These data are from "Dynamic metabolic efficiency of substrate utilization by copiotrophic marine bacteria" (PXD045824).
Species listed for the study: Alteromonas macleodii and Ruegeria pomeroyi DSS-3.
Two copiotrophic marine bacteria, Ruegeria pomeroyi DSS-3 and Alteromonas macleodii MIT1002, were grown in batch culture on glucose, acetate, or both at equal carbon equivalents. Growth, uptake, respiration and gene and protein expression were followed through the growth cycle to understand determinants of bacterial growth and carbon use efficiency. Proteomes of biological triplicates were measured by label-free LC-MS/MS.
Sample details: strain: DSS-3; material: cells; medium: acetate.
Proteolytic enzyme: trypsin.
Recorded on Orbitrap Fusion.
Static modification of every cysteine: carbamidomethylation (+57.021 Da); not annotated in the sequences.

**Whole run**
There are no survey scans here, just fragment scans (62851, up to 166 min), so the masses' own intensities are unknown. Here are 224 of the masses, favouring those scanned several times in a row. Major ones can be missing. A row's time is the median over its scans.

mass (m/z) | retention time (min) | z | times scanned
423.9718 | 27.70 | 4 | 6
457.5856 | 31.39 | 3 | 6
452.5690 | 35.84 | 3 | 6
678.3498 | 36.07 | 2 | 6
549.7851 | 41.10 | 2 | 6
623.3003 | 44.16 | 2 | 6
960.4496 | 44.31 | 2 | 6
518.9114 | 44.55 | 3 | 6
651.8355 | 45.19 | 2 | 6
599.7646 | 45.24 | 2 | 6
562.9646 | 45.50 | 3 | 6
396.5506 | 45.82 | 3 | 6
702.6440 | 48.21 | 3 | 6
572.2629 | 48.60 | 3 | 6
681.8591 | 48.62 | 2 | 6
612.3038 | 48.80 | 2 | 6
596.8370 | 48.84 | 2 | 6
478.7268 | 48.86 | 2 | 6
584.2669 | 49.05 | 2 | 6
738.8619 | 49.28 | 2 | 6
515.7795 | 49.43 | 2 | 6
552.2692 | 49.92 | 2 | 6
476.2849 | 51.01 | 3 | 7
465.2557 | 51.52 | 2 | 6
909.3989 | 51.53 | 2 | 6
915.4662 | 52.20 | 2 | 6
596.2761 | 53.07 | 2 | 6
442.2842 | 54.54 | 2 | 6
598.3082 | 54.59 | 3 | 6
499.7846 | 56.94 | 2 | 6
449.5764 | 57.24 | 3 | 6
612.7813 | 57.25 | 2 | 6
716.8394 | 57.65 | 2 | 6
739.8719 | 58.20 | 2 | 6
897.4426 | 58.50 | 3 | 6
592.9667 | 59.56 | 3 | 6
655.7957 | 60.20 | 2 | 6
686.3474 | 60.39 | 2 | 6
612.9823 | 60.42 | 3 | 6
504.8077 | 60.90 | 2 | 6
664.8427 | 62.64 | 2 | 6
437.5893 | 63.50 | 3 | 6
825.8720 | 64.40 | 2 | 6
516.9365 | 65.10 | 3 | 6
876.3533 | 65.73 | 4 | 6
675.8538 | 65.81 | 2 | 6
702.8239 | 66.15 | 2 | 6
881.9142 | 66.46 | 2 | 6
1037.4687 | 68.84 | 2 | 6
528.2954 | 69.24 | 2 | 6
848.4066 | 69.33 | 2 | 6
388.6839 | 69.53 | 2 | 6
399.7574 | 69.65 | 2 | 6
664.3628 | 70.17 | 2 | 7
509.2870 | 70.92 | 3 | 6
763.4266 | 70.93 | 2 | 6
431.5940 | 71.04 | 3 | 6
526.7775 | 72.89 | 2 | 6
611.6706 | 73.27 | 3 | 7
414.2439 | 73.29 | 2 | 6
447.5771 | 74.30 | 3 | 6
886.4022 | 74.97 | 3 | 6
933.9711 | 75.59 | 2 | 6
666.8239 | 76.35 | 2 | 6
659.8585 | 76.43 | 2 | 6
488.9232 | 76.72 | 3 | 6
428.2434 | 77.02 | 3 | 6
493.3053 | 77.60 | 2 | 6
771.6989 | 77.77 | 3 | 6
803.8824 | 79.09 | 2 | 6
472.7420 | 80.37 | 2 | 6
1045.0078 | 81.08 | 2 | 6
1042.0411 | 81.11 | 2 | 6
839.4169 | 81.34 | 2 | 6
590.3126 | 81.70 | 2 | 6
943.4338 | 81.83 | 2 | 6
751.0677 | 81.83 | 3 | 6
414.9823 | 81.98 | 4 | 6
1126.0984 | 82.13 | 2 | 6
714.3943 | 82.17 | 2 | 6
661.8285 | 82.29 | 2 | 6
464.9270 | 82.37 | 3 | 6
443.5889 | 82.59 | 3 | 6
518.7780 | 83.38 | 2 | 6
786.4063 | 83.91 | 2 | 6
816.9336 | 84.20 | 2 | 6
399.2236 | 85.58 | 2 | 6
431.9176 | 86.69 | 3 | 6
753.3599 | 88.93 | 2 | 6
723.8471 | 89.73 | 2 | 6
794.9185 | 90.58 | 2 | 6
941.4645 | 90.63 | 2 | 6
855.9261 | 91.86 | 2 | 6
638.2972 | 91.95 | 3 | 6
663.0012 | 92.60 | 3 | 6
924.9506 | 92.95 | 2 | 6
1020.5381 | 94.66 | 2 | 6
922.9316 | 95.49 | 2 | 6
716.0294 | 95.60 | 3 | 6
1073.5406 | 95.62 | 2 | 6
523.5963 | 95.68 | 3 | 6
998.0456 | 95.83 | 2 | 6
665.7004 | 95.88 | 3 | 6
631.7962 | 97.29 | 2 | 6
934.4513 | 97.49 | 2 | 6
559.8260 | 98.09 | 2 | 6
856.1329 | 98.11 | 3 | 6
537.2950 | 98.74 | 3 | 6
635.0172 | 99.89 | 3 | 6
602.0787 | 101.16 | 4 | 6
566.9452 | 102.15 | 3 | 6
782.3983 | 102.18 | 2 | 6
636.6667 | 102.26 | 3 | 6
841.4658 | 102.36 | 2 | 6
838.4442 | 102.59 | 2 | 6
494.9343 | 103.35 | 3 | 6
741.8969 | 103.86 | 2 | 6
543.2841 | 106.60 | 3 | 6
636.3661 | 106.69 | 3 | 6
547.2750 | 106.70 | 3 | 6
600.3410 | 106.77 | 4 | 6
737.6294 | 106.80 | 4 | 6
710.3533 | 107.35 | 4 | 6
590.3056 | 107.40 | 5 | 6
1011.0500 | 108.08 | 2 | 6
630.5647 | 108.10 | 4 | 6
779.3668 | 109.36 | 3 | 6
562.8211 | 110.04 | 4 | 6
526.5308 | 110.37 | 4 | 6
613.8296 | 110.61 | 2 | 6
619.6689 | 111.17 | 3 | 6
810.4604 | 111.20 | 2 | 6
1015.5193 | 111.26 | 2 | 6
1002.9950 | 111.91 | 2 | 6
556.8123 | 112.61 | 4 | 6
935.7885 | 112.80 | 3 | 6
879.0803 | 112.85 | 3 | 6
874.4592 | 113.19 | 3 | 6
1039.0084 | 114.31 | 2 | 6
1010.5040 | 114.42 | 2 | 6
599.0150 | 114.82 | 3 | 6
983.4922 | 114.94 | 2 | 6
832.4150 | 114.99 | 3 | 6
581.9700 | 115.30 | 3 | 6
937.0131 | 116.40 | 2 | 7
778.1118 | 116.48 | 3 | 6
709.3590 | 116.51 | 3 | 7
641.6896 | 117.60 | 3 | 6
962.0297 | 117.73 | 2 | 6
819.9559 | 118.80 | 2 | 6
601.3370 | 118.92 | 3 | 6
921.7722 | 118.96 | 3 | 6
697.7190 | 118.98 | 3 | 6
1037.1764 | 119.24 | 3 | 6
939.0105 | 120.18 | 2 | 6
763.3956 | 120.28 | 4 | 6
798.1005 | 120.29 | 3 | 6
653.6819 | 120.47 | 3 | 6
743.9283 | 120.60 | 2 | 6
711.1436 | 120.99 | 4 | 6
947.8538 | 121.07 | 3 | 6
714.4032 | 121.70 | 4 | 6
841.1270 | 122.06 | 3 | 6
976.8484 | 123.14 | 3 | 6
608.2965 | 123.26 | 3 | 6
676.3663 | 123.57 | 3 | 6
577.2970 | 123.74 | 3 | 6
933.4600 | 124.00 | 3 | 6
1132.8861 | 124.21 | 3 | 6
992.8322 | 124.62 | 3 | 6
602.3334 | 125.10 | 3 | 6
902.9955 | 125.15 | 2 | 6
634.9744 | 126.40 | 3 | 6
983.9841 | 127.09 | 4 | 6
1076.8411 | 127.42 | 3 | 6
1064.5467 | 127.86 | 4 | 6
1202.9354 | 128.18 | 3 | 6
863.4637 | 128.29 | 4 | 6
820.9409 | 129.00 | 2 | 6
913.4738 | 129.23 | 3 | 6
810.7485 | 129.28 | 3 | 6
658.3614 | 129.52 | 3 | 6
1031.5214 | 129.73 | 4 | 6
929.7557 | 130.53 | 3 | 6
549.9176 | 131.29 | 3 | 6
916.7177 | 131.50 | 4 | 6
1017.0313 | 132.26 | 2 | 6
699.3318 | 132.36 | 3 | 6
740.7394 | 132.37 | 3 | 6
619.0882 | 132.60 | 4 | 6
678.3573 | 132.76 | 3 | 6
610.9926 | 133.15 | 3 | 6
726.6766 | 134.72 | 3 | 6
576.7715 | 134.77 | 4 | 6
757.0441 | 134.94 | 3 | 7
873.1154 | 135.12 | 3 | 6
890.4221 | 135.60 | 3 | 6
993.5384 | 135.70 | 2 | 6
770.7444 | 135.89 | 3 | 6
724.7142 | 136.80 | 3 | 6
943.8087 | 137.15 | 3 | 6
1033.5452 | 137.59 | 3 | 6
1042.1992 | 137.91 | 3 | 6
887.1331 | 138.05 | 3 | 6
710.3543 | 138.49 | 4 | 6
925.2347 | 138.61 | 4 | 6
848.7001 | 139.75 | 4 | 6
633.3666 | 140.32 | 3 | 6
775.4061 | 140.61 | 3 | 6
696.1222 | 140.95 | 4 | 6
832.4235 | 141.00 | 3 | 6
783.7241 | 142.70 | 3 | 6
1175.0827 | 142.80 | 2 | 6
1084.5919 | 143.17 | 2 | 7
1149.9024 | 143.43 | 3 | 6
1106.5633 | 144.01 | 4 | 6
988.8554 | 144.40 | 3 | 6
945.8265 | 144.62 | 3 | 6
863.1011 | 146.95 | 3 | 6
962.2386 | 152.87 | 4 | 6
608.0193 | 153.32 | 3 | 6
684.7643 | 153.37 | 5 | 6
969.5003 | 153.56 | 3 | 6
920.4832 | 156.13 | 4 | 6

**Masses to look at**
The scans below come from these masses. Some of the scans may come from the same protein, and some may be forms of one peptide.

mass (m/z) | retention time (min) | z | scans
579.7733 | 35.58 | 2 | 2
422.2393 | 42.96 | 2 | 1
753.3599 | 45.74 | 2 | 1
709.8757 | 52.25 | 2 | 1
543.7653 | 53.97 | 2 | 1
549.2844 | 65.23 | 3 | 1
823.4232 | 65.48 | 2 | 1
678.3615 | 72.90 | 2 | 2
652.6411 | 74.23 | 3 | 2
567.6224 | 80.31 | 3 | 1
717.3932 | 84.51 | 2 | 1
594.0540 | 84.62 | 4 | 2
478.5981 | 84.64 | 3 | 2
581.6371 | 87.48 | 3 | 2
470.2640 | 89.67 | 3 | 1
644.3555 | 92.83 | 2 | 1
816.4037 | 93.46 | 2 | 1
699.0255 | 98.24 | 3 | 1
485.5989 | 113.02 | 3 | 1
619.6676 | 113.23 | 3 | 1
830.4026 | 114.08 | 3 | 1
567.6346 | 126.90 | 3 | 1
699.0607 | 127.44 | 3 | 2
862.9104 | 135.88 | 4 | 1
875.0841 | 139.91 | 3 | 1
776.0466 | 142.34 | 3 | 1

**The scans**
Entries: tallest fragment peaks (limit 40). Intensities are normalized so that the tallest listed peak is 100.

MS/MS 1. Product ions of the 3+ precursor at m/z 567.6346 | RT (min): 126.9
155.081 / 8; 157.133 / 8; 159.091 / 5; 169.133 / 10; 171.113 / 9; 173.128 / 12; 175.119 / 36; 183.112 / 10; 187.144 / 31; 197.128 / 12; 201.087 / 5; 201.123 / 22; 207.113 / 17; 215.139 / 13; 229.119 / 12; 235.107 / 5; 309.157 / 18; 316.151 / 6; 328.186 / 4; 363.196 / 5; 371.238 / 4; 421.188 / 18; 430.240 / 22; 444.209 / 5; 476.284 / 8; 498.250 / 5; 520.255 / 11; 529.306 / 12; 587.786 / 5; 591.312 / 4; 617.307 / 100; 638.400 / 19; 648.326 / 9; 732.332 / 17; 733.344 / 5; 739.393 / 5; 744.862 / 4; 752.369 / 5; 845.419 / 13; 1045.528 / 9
Best hit: AGISDIVTVIDPVMDR 0.99
Fragment annotation: 169.133 = int PV-28 | 171.113 = int GI | 173.128 = int IS-28 | 175.119 = y1 | 183.112 = int IS-18 | 197.128 = int PV | 201.123 = int IS | 229.119 = int DI | 309.157 = y5^2 | 316.151 = int ISD | 328.186 = int DIV | 421.188 = y3 | 444.209 = b5 | 520.255 = y4 | 617.307 = y5 | 732.332 = y6 | 739.393 = b8-18 | 845.419 = y7 | 1045.528 = y9

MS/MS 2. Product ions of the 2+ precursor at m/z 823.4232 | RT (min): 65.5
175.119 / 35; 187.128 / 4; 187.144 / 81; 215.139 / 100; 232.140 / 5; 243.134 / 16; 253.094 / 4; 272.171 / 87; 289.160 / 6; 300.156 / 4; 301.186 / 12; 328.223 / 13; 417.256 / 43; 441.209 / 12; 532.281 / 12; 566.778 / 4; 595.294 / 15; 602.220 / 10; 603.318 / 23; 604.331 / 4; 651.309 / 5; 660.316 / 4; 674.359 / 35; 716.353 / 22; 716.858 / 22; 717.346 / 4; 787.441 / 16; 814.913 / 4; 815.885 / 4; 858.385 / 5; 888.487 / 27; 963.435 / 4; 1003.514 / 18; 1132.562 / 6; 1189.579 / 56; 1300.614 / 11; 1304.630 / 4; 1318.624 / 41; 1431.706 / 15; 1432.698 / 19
Best hit: TLLEGEDTLAADKNR 0.99
Fragment annotation: 175.119 = y1 | 187.144 = a2 | 215.139 = b2 | 243.134 = int LE | 289.160 = y2 | 300.156 = int LEG | 328.223 = b3 | 417.256 = y3 | 532.281 = y4 | 566.778 = y10^2 | 595.294 = y11^2 | 603.318 = y5 | 651.309 = y12-17^2 | 674.359 = y6 | 716.353 = y13^2 | 716.858 = y13^2+i | 787.441 = y7 | 814.913 = prec-17^2 | 888.487 = y8 | 1003.514 = y9 | 1132.562 = y10 | 1189.579 = y11 | 1300.614 = y12-18 | 1318.624 = y12 | 1431.706 = y13 | 1432.698 = y13+i

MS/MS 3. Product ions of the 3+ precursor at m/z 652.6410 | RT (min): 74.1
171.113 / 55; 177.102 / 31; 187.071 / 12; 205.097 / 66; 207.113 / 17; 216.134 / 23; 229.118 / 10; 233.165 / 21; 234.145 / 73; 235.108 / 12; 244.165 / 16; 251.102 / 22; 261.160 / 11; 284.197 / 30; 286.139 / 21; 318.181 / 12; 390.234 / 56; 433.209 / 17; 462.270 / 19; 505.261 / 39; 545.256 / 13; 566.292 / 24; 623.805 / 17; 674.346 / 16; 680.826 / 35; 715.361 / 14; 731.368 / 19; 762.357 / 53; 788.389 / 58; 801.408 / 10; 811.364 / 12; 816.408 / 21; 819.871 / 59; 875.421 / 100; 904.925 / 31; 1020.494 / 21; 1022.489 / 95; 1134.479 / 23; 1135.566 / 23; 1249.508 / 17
Best hit: no reliable match
Some peaks fit a peptide that may have been co-isolated: AVIFSGGPDSVTR/2 at m/z 653.34, with 171.113 = b2 | 284.197 = b3 | 462.270 = y4 | 674.346 = y6 | 731.368 = y7 | 788.389 = y8 | 875.421 = y9 | 1022.489 = y10

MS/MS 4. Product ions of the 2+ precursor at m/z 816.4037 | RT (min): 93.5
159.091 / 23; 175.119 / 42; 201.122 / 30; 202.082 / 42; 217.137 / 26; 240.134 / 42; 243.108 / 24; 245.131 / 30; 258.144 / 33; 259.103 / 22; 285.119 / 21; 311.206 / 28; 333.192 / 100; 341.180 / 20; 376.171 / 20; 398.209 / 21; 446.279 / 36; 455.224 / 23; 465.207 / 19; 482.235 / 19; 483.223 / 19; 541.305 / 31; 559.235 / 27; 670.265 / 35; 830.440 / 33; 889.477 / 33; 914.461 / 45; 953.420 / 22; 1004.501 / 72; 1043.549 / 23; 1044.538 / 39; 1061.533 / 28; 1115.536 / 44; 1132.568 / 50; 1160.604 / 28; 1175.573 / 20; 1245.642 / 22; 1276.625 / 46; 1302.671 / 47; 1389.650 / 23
Best hit: GANSGLQDTDNLIWK 0.99
Fragment annotation: 159.091 = immonium W | 240.134 = int SGL-18 | 243.108 = b3 | 258.144 = int SGL | 259.103 = int NSG | 333.192 = y2 | 446.279 = y3 | 482.235 = b6-18 | 483.223 = b6-17 | 889.477 = y7 | 1004.501 = y8 | 1115.536 = y9-17 | 1132.568 = y9 | 1245.642 = y10 | 1302.671 = y11

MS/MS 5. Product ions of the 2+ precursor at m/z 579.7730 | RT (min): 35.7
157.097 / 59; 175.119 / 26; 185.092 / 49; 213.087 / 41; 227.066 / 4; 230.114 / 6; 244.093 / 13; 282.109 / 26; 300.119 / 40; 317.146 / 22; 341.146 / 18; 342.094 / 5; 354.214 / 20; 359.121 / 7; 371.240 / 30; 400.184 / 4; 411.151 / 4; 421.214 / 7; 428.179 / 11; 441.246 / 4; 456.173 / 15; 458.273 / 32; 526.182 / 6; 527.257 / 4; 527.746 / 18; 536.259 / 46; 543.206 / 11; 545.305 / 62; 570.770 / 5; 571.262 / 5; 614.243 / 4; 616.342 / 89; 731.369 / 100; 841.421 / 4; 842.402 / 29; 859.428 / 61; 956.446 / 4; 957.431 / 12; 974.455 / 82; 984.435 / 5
Best hit: SPDQDASSPVR 0.99
Fragment annotation: 157.097 = a2 | 175.119 = y1 | 185.092 = b2 | 213.087 = int PD | 244.093 = int DQ | 282.109 = b3-18 | 300.119 = b3 | 341.146 = int PDQ | 354.214 = y3-17 | 359.121 = int DQD | 371.240 = y3 | 400.184 = a4 | 411.151 = b4-17 | 421.214 = y8-18^2 | 428.179 = b4 | 441.246 = y4-17 | 456.173 = int PDQD | 458.273 = y4 | 526.182 = b5-17 | 527.257 = y10-18^2 | 527.746 = y10-17^2 | 536.259 = y10^2 | 543.206 = b5 | 545.305 = y5 | 570.770 = prec-18^2 | 571.262 = prec-17^2 | 614.243 = b6 | 616.342 = y6 | 731.369 = y7 | 841.421 = y8-18 | 842.402 = y8-17 | 859.428 = y8 | 956.446 = y9-18 | 957.431 = y9-17 | 974.455 = y9 | 984.435 = b10

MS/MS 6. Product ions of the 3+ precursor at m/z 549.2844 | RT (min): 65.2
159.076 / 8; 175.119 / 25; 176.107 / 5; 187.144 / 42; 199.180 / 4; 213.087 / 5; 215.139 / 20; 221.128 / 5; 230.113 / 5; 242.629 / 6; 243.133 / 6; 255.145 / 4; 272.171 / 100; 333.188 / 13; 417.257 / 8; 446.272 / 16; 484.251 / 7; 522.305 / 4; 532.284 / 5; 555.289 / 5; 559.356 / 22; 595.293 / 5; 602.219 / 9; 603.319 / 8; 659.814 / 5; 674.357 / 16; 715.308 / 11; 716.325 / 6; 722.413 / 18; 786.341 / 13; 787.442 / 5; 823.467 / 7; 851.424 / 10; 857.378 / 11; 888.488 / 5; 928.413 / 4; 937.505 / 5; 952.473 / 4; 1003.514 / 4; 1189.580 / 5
Same neutral mass as scan 2, at another charge and at about the same time. Recurring here: that scan's y4, y5, y6, y7, y8, y9, y11 and y11^2.
Best hit: TLLEGEDTLAADKNR 0.99
Fragment annotation: 175.119 = y1 | 187.144 = a2 | 215.139 = b2 | 417.257 = y3 | 532.284 = y4 | 595.293 = y11^2 | 603.319 = y5 | 659.814 = y12^2 | 674.357 = y6 | 787.442 = y7 | 888.488 = y8 | 1003.514 = y9 | 1189.580 = y11

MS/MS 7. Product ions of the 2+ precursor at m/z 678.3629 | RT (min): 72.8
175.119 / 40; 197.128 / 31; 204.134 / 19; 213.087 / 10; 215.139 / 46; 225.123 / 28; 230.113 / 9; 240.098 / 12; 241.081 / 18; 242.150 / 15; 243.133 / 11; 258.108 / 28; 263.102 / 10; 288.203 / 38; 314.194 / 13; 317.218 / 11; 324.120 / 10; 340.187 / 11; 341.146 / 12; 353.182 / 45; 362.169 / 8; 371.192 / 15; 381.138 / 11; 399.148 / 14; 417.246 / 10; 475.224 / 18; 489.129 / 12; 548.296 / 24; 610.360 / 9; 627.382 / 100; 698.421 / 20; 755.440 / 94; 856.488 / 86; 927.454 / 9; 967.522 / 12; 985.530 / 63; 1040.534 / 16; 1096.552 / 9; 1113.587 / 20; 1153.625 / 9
Best hit: ELQETGAPIEIR 0.99
Fragment annotation: 175.119 = y1 | 215.139 = a2 | 225.123 = b2-18 | 230.113 = int TGA | 240.098 = int QE-18 | 242.150 = int LQ | 243.133 = b2 | 258.108 = int QE | 288.203 = y2 | 340.187 = int PIE | 353.182 = b3-18 | 371.192 = b3 | 417.246 = y3 | 548.296 = y10-18^2 | 610.360 = y5-17 | 627.382 = y5 | 698.421 = y6 | 755.440 = y7 | 856.488 = y8 | 967.522 = y9-18 | 985.530 = y9 | 1096.552 = y10-17 | 1113.587 = y10

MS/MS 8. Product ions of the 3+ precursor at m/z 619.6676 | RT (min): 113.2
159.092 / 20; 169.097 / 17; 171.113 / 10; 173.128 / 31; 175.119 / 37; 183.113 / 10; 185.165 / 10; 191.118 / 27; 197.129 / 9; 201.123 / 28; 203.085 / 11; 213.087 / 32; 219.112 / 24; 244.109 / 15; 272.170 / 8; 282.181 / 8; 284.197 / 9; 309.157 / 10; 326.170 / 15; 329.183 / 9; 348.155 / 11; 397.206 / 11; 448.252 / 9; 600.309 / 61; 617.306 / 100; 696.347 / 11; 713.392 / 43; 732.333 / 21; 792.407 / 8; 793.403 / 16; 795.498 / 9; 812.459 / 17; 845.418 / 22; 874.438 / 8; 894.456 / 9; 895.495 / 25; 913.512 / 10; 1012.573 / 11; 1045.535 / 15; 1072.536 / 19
Relative to scan 1, the neutral mass is about 156.10 Da heavier. Recurring here: that scan's y1, y5, y5^2, y6, y7 and y9. Shifted by that mass: that scan's b5 to 600.309 (b6 here).
Best hit: RAGISDIVTVIDPVMDR 0.99
Fragment annotation: 171.113 = int GI | 173.128 = int IS-28 | 175.119 = y1 | 183.113 = int IS-18 | 191.118 = b4-17^2 | 197.129 = int PV | 201.123 = int IS | 213.087 = int DP | 309.157 = y5^2 | 326.170 = int IDP | 329.183 = int AGIS | 448.252 = b9-18^2 | 600.309 = b6 | 617.306 = y5 | 713.392 = b7 | 732.333 = y6 | 812.459 = b8 | 845.418 = y7 | 895.495 = b9-18 | 913.512 = b9 | 1012.573 = b10 | 1045.535 = y9

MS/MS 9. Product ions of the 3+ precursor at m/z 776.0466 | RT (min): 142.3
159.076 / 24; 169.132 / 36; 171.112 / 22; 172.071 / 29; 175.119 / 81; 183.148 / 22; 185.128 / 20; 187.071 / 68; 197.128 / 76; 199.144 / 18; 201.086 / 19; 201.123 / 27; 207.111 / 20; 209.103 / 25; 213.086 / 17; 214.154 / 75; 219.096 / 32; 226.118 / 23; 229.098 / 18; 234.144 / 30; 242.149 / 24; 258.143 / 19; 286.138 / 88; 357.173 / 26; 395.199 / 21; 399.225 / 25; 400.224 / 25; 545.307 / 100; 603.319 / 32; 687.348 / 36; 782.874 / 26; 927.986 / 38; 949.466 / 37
Best hit: no confident match

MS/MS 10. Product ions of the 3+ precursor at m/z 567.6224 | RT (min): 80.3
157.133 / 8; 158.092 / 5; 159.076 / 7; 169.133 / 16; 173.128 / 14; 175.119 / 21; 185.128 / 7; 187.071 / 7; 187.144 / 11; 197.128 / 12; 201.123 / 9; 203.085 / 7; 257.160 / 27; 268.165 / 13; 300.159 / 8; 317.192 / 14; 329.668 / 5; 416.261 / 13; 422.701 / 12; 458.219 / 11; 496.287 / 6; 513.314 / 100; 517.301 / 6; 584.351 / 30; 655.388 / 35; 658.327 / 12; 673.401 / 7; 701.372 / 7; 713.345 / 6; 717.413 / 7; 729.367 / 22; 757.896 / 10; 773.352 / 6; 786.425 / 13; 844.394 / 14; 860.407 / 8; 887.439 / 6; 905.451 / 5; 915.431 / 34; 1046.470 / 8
Best hit: ADPDRFAAAMAAPVAAR 0.99
Fragment annotation: 158.092 = y1-17 | 159.076 = a2 | 169.133 = int PV-28 | 175.119 = y1 | 187.071 = b2 | 197.128 = int PV | 203.085 = int AM | 257.160 = y5^2 | 268.165 = int APV | 317.192 = y3 | 416.261 = y4 | 422.701 = b8^2 | 458.219 = b9^2 | 496.287 = y5-17 | 513.314 = y5 | 584.351 = y6 | 655.388 = y7 | 658.327 = int PDRFAA | 757.896 = y15^2 | 773.352 = b7 | 786.425 = y8 | 844.394 = b8 | 887.439 = a9 | 915.431 = b9 | 1046.470 = b10

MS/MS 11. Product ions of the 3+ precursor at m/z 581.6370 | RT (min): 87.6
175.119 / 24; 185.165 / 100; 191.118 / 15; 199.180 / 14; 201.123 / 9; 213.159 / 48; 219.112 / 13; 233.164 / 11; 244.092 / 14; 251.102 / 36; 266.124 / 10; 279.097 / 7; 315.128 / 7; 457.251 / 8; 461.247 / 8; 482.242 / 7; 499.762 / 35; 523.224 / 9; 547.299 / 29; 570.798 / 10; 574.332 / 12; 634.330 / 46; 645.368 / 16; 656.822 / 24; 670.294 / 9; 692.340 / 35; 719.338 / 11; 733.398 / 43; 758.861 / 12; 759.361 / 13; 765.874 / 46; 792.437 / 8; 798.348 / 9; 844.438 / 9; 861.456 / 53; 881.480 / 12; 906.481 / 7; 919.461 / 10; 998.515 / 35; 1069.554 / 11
Best hit: VLFAGDAAHQVSPFGAR 0.99
Fragment annotation: 175.119 = y1 | 185.165 = a2 | 191.118 = int FA-28 | 213.159 = b2 | 219.112 = int FA | 244.092 = int AGD | 266.124 = int HQ | 315.128 = int AGDA | 499.762 = y9^2 | 547.299 = y5 | 570.798 = y11^2 | 634.330 = y6 | 656.822 = y13^2 | 692.340 = y14^2 | 733.398 = y7 | 765.874 = y15^2 | 844.438 = y8-17 | 861.456 = y8 | 998.515 = y9 | 1069.554 = y10

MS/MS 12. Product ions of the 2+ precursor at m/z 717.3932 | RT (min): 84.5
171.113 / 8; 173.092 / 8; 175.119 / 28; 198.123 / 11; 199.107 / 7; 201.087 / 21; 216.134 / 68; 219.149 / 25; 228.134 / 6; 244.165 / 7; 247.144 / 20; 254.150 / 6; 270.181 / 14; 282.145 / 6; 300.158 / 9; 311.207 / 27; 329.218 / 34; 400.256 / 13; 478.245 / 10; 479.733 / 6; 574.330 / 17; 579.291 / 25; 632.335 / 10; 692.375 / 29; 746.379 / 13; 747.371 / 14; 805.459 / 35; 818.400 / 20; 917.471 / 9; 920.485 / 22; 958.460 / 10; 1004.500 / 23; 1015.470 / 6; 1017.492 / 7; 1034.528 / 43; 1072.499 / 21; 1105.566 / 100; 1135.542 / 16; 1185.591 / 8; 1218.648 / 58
Best hit: SKIANDLLTTMAR 0.99
Fragment annotation: 175.119 = y1 | 198.123 = b2-18 | 199.107 = b2-17 | 216.134 = b2 | 311.207 = b3-18 | 329.218 = b3 | 400.256 = b4 | 478.245 = y4 | 579.291 = y5 | 692.375 = y6 | 805.459 = y7 | 920.485 = y8 | 1034.528 = y9 | 1105.566 = y10 | 1218.648 = y11
Looks chimeric with: FVIGGPDGDAGLTGR/2 at m/z 716.36, with 247.144 = b2 | 574.330 = y6 | 746.379 = y8 | 958.460 = y10 | 1072.499 = y12 | 1185.591 = y13

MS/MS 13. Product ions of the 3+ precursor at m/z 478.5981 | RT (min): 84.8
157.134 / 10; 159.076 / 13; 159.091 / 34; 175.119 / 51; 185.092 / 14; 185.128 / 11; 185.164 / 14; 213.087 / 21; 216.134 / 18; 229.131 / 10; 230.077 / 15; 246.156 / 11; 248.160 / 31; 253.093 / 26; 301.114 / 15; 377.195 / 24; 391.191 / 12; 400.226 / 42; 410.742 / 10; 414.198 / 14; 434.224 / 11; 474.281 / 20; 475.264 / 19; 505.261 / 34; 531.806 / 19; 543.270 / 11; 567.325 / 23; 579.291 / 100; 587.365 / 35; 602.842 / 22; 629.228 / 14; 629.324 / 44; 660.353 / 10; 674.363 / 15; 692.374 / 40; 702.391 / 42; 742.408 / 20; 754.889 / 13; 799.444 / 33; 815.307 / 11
The same neutral mass as scan 12, at another charge and at about the same time. Shared peaks include scan 12's b2, y1, y5 and y6.
Best hit: SKIANDLLTTMAR 0.99
Fragment annotation: 175.119 = y1 | 216.134 = b2 | 229.131 = y2-17 | 246.156 = y2 | 301.114 = int AND | 377.195 = y3 | 414.198 = int IAND | 579.291 = y5 | 629.324 = b6 | 674.363 = y6-18 | 692.374 = y6 | 742.408 = b7
Looks chimeric with: SAPDIWLR/2 at m/z 479.26, with 159.076 = b2 | 474.281 = y3 | 587.365 = y4 | 702.391 = y5 | 799.444 = y6

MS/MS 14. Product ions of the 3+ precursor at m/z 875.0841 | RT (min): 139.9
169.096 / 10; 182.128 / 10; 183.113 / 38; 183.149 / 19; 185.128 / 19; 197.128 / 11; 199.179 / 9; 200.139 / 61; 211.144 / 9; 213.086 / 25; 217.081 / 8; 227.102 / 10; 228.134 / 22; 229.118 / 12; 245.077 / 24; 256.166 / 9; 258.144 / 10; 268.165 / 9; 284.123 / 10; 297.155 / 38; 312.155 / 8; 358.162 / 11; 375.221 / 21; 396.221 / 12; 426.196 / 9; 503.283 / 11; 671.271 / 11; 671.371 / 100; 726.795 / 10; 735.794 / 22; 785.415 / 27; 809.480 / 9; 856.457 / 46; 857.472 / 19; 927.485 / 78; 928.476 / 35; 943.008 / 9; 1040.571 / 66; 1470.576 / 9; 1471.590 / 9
Best hit: unassigned

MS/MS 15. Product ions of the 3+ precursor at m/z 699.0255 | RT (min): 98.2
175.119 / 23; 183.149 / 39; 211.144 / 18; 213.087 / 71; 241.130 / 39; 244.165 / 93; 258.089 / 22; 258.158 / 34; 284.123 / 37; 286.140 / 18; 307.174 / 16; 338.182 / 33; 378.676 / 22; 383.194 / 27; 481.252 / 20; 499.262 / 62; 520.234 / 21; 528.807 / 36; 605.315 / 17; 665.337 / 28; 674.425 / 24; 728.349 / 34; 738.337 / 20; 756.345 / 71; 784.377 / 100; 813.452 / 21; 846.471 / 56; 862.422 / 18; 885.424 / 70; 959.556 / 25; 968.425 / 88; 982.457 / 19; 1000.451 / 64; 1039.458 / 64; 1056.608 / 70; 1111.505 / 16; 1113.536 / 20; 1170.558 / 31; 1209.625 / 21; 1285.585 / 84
Best hit: TRPGSPCPDAPLGDGFLLPK 0.90
Fragment annotation: 183.149 = int PL-28 | 211.144 = int PL | 213.087 = int PD | 241.130 = b2-17 | 244.165 = y2 | 258.089 = int PC | 258.158 = b2 | 284.123 = int PDA | 286.140 = int LGD | 338.182 = b3-17 | 378.676 = b7^2 | 383.194 = int PLGD | 481.252 = b5-18 | 499.262 = b5 | 520.234 = b10^2 | 528.807 = y10^2 | 674.425 = y6 | 728.349 = a7 | 738.337 = b7-18 | 756.345 = b7 | 846.471 = y8 | 862.422 = y17-17^2 | 959.556 = y9 | 968.425 = b9 | 1039.458 = b10 | 1056.608 = y10

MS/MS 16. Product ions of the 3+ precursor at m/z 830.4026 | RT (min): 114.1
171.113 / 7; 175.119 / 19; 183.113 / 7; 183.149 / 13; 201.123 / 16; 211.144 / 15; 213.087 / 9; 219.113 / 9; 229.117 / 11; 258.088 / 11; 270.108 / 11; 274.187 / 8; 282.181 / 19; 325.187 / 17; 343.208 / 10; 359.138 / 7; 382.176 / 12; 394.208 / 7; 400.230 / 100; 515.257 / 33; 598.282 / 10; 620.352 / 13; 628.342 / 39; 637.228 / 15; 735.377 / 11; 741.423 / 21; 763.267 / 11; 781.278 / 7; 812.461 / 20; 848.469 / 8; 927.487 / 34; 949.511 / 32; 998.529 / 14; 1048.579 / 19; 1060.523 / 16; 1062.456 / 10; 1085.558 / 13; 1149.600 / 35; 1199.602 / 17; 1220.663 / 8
Best hit: LSVPCTYDGSPLNSADALLDGPAR 0.99
Fragment annotation: 175.119 = y1 | 183.113 = b2-18 | 183.149 = int PL-28 | 201.123 = b2 | 211.144 = int PL | 229.117 = int LD | 270.108 = int DGP | 282.181 = b3-18 | 325.187 = int PLN | 343.208 = y3 | 359.138 = int PCT | 400.230 = y4 | 515.257 = y5 | 598.282 = int PLNSAD | 628.342 = y6 | 637.228 = int PCTYD | 741.423 = y7 | 812.461 = y8 | 927.487 = y9 | 998.529 = y10 | 1062.456 = b10-18 | 1085.558 = y11 | 1199.602 = y12

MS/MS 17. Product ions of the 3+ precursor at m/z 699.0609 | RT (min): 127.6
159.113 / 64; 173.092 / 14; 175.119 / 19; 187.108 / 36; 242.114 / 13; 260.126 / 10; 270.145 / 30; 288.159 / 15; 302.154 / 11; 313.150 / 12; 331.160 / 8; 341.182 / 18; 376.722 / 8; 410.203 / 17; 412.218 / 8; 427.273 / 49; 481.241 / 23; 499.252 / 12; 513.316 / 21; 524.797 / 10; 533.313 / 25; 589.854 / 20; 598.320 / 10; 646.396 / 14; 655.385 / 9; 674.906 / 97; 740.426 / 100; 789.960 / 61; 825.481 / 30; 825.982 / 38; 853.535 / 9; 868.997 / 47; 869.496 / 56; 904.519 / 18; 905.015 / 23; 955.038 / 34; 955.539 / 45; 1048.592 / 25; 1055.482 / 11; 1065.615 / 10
Best hit: SVTASAVMGLLPDALRPIAGR 0.99
Fragment annotation: 159.113 = a2 | 173.092 = int TA | 175.119 = y1 | 187.108 = b2 | 242.114 = int TAS-18 | 260.126 = int TAS | 270.145 = b3-18 | 288.159 = b3 | 302.154 = int AVM | 331.160 = int TASA | 341.182 = b4-18 | 427.273 = y8^2 | 499.252 = b6-18 | 513.316 = y5 | 524.797 = y10-17^2 | 533.313 = y10^2 | 589.854 = y11^2 | 598.320 = b7-18 | 646.396 = y12^2 | 674.906 = y13^2 | 740.426 = y14^2 | 789.960 = y15^2 | 825.481 = y16^2 | 825.982 = y16^2+i | 853.535 = y8 | 868.997 = y17^2 | 869.496 = y17^2+i | 904.519 = y18^2 | 905.015 = y18^2+i | 955.038 = y19^2 | 955.539 = y19^2+i | 1048.592 = y10-17 | 1065.615 = y10

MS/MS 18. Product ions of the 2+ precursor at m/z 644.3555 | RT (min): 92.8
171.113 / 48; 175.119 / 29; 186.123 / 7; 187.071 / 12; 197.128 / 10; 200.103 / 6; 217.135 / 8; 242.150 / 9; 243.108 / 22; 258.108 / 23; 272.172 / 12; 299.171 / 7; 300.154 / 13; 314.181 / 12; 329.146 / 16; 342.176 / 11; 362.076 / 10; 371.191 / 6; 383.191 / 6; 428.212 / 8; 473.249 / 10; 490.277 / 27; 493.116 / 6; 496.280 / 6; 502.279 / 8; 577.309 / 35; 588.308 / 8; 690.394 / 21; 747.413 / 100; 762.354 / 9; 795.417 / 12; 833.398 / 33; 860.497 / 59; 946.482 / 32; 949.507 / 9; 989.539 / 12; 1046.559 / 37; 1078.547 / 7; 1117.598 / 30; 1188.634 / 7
Best hit: VAAGELGLSPFAR 0.99
Fragment annotation: 171.113 = b2 | 175.119 = y1 | 187.071 = int GE | 200.103 = int AAG | 242.150 = b3 | 258.108 = int AGE | 299.171 = b4 | 300.154 = int GEL | 329.146 = int AAGE | 371.191 = int AGEL | 428.212 = b5 | 473.249 = y4-17 | 490.277 = y4 | 577.309 = y5 | 690.394 = y6 | 747.413 = y7 | 860.497 = y8 | 989.539 = y9 | 1046.559 = y10 | 1117.598 = y11 | 1188.634 = y12
Looks chimeric with: GANVIAMEMVPR/2 at m/z 644.33, with 243.108 = b3 | 272.172 = y2 | 342.176 = b4 | 502.279 = y4 | 833.398 = y7 | 946.482 = y8

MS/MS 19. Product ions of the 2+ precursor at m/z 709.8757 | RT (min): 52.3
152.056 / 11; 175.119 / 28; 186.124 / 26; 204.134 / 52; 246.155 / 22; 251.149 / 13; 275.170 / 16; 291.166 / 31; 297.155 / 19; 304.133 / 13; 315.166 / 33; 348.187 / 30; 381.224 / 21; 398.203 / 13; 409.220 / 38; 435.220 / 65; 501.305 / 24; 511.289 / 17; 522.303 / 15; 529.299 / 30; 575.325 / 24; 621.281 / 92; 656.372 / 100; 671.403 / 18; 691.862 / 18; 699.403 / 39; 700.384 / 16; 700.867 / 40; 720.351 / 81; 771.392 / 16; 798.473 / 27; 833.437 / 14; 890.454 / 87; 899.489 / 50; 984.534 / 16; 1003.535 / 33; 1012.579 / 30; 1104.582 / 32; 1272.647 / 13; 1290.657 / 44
Best hit: KGETLGIVGESGSGK 0.99
Fragment annotation: 186.124 = b2 | 204.134 = y2 | 291.166 = y3 | 297.155 = b3-18 | 315.166 = b3 | 348.187 = y4 | 398.203 = b4-18 | 435.220 = y5 | 501.305 = a5 | 511.289 = b5-18 | 529.299 = b5 | 621.281 = y7 | 699.403 = b7 | 700.867 = prec-18^2 | 720.351 = y8 | 798.473 = b8 | 833.437 = y9 | 890.454 = y10 | 984.534 = b10 | 1003.535 = y11 | 1104.582 = y12 | 1272.647 = b14 | 1290.657 = y14

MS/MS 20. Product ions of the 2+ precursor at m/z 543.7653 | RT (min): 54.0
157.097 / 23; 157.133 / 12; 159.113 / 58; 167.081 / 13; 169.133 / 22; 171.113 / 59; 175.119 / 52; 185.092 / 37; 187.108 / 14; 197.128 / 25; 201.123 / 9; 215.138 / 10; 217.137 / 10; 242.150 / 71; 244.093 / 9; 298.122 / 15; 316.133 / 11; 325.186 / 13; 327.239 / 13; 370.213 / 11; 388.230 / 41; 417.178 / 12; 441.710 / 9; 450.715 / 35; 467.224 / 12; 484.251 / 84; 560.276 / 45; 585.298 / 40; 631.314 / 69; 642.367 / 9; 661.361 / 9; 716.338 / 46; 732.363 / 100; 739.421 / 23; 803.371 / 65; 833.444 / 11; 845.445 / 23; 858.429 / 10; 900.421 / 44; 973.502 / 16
Best hit: SVPSMTPPDR 0.99
Fragment annotation: 159.113 = a2 | 175.119 = y1 | 187.108 = b2 | 298.122 = int PSM-18 | 316.133 = int PSM | 417.178 = int PSMT | 441.710 = y8-18^2 | 450.715 = y8^2 | 467.224 = y4-17 | 484.251 = y4 | 585.298 = y5 | 716.338 = y6 | 803.371 = y7 | 900.421 = y8
Looks chimeric with: LGALTAGDAAAR/2 at m/z 543.80, with 171.113 = b2 | 242.150 = b3 | 388.230 = y4 | 560.276 = y6 | 631.314 = y7 | 732.363 = y8 | 845.445 = y9 | 973.502 = y11

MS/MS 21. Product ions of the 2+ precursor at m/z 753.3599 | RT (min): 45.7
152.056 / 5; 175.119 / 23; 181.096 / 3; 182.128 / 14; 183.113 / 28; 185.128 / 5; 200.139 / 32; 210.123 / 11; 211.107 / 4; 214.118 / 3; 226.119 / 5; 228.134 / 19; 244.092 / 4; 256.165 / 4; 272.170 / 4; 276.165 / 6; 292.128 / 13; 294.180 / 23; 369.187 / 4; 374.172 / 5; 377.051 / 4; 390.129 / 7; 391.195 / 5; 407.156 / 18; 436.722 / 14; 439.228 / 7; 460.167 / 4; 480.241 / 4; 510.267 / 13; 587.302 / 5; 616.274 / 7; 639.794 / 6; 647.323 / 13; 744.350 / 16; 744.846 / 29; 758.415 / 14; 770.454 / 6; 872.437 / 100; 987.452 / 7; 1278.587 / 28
Best hit: QVYQDPQHAYTR 0.99
Fragment annotation: 175.119 = y1 | 200.139 = a2 | 210.123 = b2-18 | 211.107 = b2-17 | 226.119 = int PQ | 228.134 = b2 | 244.092 = int QD | 276.165 = y2 | 292.128 = int YQ | 374.172 = b3-17 | 391.195 = b3 | 407.156 = int YQD | 436.722 = y7^2 | 439.228 = y3 | 510.267 = y4 | 616.274 = b5-18 | 639.794 = y10^2 | 647.323 = y5 | 744.350 = prec-18^2 | 744.846 = prec-17^2 | 872.437 = y7 | 987.452 = y8 | 1278.587 = y10

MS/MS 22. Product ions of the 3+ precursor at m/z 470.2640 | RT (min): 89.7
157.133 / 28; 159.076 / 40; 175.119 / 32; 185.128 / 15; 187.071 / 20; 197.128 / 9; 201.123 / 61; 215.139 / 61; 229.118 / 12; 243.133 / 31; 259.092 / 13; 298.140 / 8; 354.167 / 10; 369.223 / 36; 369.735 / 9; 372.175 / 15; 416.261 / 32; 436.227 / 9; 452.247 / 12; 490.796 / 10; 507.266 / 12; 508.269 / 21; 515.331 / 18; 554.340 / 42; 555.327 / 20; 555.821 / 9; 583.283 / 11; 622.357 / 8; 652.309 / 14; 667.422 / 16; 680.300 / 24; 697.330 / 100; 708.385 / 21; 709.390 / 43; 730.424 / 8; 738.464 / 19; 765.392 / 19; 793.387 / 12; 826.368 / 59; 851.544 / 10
Best hit: DALEELALGKPPR 0.99
Fragment annotation: 159.076 = a2 | 175.119 = y1 | 187.071 = b2 | 354.167 = int LEE-18 | 369.223 = y3 | 369.735 = y7^2 | 372.175 = int LEE | 490.796 = y9^2 | 554.340 = y5 | 555.327 = y10^2 | 667.422 = y6 | 738.464 = y7 | 851.544 = y8

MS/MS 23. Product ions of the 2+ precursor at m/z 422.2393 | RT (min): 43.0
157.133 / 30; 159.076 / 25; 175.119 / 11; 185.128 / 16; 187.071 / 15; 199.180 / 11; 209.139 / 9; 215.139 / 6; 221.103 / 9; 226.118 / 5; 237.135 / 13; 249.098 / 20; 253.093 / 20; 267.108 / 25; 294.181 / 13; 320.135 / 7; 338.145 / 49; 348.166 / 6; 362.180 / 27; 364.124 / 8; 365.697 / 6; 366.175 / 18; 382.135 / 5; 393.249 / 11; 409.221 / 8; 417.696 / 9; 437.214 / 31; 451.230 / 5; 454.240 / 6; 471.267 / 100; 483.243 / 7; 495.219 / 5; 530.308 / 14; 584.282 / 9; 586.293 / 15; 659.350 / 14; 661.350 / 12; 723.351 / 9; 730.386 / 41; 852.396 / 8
Best hit: IAEHVFK 0.99
Fragment annotation: 157.133 = a2 | 185.128 = b2 | 226.118 = b4^2 | 294.181 = y2 | 320.135 = int AEH-18 | 338.145 = int AEH | 348.166 = int EHV-18 | 365.697 = y6^2 | 366.175 = int EHV | 393.249 = y3 | 437.214 = int AEHV | 451.230 = b4 | 530.308 = y4 | 659.350 = y5 | 730.386 = y6
Looks chimeric with: GEILEHDPQAR/3 at m/z 422.21, with 175.119 = y1 | 187.071 = b2 | 471.267 = y4 | 586.293 = y5 | 723.351 = y6 | 852.396 = y7

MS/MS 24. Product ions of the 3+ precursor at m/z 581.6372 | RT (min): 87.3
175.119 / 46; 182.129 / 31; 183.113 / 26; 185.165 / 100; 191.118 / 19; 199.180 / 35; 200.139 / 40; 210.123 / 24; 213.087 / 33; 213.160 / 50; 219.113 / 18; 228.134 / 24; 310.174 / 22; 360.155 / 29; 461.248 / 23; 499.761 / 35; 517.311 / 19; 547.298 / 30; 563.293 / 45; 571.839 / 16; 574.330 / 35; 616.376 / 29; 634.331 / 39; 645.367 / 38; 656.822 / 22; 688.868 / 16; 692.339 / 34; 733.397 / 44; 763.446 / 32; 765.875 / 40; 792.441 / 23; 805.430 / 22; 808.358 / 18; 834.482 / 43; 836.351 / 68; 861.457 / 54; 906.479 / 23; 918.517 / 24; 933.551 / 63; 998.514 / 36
The same precursor as scan 11 and at about the same time. Recurring here: scan 11's y6, y7, y8, y9, y9^2, y13^2, y14^2 and y15^2.
Best hit: VLFAGDAAHQVSPFGAR 0.99
Fragment annotation: 175.119 = y1 | 185.165 = a2 | 213.160 = b2 | 499.761 = y9^2 | 547.298 = y5 | 634.331 = y6 | 656.822 = y13^2 | 692.339 = y14^2 | 733.397 = y7 | 765.875 = y15^2 | 861.457 = y8 | 998.514 = y9

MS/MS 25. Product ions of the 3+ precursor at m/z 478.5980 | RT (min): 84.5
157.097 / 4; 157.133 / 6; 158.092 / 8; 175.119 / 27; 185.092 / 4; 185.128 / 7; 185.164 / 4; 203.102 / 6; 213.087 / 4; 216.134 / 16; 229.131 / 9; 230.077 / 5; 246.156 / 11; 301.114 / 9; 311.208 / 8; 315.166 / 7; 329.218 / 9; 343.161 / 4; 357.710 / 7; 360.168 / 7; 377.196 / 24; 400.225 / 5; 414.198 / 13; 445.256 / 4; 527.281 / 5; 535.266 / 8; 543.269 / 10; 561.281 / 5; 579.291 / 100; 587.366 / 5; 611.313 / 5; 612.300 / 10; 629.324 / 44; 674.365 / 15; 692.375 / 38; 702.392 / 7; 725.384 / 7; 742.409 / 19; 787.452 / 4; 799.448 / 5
Same precursor as scan 13 and at about the same time. Recurring here: scan 13's b2, b6, b7, y1, y2, y3, y5 and y6.
Best hit: SKIANDLLTTMAR 0.99
Fragment annotation: 157.133 = int IA-28 | 158.092 = y1-17 | 175.119 = y1 | 185.092 = int TT-18 | 185.128 = int IA | 203.102 = int TT | 216.134 = b2 | 229.131 = y2-17 | 230.077 = int ND | 246.156 = y2 | 301.114 = int AND | 311.208 = b3-18 | 315.166 = b6^2 | 329.218 = b3 | 343.161 = int NDL | 360.168 = y3-17 | 377.196 = y3 | 414.198 = int IAND | 561.281 = y5-18 | 579.291 = y5 | 611.313 = b6-18 | 612.300 = b6-17 | 629.324 = b6 | 674.365 = y6-18 | 692.375 = y6 | 725.384 = b7-17 | 742.409 = b7 | 787.452 = y7-18

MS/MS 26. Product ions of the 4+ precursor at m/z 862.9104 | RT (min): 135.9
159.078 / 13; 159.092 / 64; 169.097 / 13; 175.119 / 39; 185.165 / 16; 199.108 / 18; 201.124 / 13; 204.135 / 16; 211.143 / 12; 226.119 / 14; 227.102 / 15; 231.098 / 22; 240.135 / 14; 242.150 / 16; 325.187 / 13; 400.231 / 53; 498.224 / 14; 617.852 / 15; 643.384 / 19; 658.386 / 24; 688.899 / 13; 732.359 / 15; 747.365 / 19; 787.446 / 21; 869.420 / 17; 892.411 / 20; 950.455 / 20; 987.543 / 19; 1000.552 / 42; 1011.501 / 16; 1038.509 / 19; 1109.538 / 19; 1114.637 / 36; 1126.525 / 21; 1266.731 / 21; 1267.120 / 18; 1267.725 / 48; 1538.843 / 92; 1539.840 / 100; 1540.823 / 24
Best hit: ASMIALHGQEAWDAALAEQESIDAAGGVQESHR 0.90
Fragment annotation: 159.078 = b2 | 159.092 = immonium W | 175.119 = y1 | 869.420 = y8 | 892.411 = y17^2 | 1011.501 = y10 | 1038.509 = b10 | 1109.538 = b11 | 1126.525 = y11

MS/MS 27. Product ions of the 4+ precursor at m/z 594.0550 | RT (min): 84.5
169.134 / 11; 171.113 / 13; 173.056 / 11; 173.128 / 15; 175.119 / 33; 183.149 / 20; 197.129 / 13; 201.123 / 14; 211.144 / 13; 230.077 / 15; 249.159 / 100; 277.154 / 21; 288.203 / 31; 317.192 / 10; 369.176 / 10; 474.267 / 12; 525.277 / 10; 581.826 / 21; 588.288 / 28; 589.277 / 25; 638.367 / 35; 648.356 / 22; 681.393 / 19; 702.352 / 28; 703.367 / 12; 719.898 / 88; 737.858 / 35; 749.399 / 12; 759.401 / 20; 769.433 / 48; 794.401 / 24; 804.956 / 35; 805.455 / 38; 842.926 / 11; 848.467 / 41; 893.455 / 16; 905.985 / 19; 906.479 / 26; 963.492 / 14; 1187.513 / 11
Best hit: YLGDNDSAVYLIRPDQHVAAR 0.99
Fragment annotation: 171.113 = int LG | 173.056 = int GD | 175.119 = y1 | 230.077 = int DN | 249.159 = a2 | 277.154 = b2 | 317.192 = y3 | 581.826 = y10^2 | 638.367 = y11^2 | 719.898 = y12^2 | 769.433 = y13^2 | 804.956 = y14^2 | 805.455 = y14^2+i | 848.467 = y15^2 | 893.455 = y8 | 905.985 = y16^2 | 906.479 = y16^2+i

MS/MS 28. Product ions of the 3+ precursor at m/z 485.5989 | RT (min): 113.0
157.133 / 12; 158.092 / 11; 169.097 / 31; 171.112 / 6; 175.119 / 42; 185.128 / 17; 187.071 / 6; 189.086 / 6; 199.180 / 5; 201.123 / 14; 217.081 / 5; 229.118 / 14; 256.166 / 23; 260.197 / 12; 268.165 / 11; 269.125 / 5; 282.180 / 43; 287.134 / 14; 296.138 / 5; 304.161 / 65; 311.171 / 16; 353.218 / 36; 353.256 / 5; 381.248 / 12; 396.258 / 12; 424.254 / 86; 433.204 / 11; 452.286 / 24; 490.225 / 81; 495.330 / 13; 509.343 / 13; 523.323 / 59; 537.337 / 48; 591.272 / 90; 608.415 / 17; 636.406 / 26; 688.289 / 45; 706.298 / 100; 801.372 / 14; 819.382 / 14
Best hit: VPALAALLDTGEER 0.99
Fragment annotation: 157.133 = int AL-28 | 158.092 = y1-17 | 169.097 = int PA | 175.119 = y1 | 185.128 = int AL | 187.071 = int GE | 189.086 = int DT-28 | 201.123 = int LD-28 | 217.081 = int DT | 229.118 = int LD | 256.166 = int ALA | 268.165 = b3 | 282.180 = int PAL | 287.134 = y2-17 | 296.138 = y5^2 | 304.161 = y2 | 353.218 = int PALA | 353.256 = a4 | 381.248 = b4 | 424.254 = int PALAA | 433.204 = y3 | 452.286 = b5 | 490.225 = y4 | 495.330 = a6 | 523.323 = b6 | 537.337 = int PALAAL | 591.272 = y5 | 608.415 = a7 | 636.406 = b7 | 688.289 = y6-18 | 706.298 = y6 | 801.372 = y7-18 | 819.382 = y7

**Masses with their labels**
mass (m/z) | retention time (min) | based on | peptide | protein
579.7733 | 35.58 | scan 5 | SPDQDASSPVR | Monooxygenase family protein (Q5LVL8)
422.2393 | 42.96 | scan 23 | IAEHVFK | TRAP transporter, DctM subunit, putative (Q5LQC1)
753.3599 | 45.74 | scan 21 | QVYQDPQHAYTR | Oligopeptide ABC transporter, ATP-binding protein (Q5LU45)
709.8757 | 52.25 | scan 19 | KGETLGIVGESGSGK | Oligopeptide ABC transporter, ATP-binding protein (Q5LU45)
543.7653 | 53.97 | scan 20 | SVPSMTPPDR | Oligopeptide ABC transporter, ATP-binding protein (Q5LU45)
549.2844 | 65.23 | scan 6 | TLLEGEDTLAADKNR | Oligopeptide ABC transporter, ATP-binding protein (Q5LU45)
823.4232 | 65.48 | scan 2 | TLLEGEDTLAADKNR | Oligopeptide ABC transporter, ATP-binding protein (Q5LU45)
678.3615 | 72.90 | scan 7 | ELQETGAPIEIR | Monooxygenase family protein (Q5LVL8)
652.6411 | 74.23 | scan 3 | no label | -
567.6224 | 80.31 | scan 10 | ADPDRFAAAMAAPVAAR | Phytoene synthase (Q5LRJ8)
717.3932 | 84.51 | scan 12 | SKIANDLLTTMAR | TRAP transporter, DctM subunit, putative (Q5LQC1)
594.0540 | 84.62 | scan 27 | YLGDNDSAVYLIRPDQHVAAR | Monooxygenase family protein (Q5LVL8)
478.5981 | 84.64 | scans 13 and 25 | SKIANDLLTTMAR | TRAP transporter, DctM subunit, putative (Q5LQC1)
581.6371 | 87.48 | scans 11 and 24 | VLFAGDAAHQVSPFGAR | Monooxygenase family protein (Q5LVL8)
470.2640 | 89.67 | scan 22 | DALEELALGKPPR | Phytoene synthase (Q5LRJ8)
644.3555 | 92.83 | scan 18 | VAAGELGLSPFAR | Phytoene synthase (Q5LRJ8)
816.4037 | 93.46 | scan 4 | GANSGLQDTDNLIWK | Monooxygenase family protein (Q5LVL8)
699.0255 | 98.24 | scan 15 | TRPGSPCPDAPLGDGFLLPK | Monooxygenase family protein (Q5LVL8)
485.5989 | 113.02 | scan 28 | VPALAALLDTGEER | Acyl-homoserine-lactone synthase (Q5LR44)
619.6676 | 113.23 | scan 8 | RAGISDIVTVIDPVMDR | Acyl-homoserine-lactone synthase (Q5LR44)
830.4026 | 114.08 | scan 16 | LSVPCTYDGSPLNSADALLDGPAR | Monooxygenase family protein (Q5LVL8)
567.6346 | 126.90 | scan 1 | AGISDIVTVIDPVMDR | Acyl-homoserine-lactone synthase (Q5LR44)
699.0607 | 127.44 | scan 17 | SVTASAVMGLLPDALRPIAGR | Oligopeptide ABC transporter, ATP-binding protein (Q5LU45)
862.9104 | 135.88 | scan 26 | ASMIALHGQEAWDAALAEQESIDAAGGVQESHR | TRAP transporter, DctM subunit, putative (Q5LQC1)
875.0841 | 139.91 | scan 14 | no label | -
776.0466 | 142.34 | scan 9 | no label | -

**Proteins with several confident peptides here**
- Scans 1, 8 and 28: 3 peptides of Acyl-homoserine-lactone synthase (SPO2287, Q5LR44). These scans cover residues 137-153 and 175-188 of its 286 residues.
- Scans 2, 6, 17, 19, 20 and 21: 5 peptides of Oligopeptide ABC transporter, ATP-binding protein (SPO1213, Q5LU45). These scans cover residues 60-95, 269-278, 320-334 and 520-531 of its 556 residues.
- Scans 4, 5, 7, 11, 15, 16, 24 and 27: 7 peptides of Monooxygenase family protein (SPO0682, Q5LVL8). These scans cover residues 15-25, 139-150, 307-338, 410-453 and 497-517 of its 537 residues.
- Scans 10, 18 and 22: 3 peptides of Phytoene synthase (SPO2129, Q5LRJ8). These scans cover residues 19-35, 70-82 and 235-247 of its 260 residues.
- Scans 12, 13, 23, 25 and 26: 3 peptides of TRAP transporter, DctM subunit, putative (SPO2571, Q5LQC1). These scans cover residues 89-95, 142-154 and 369-401 of its 784 residues.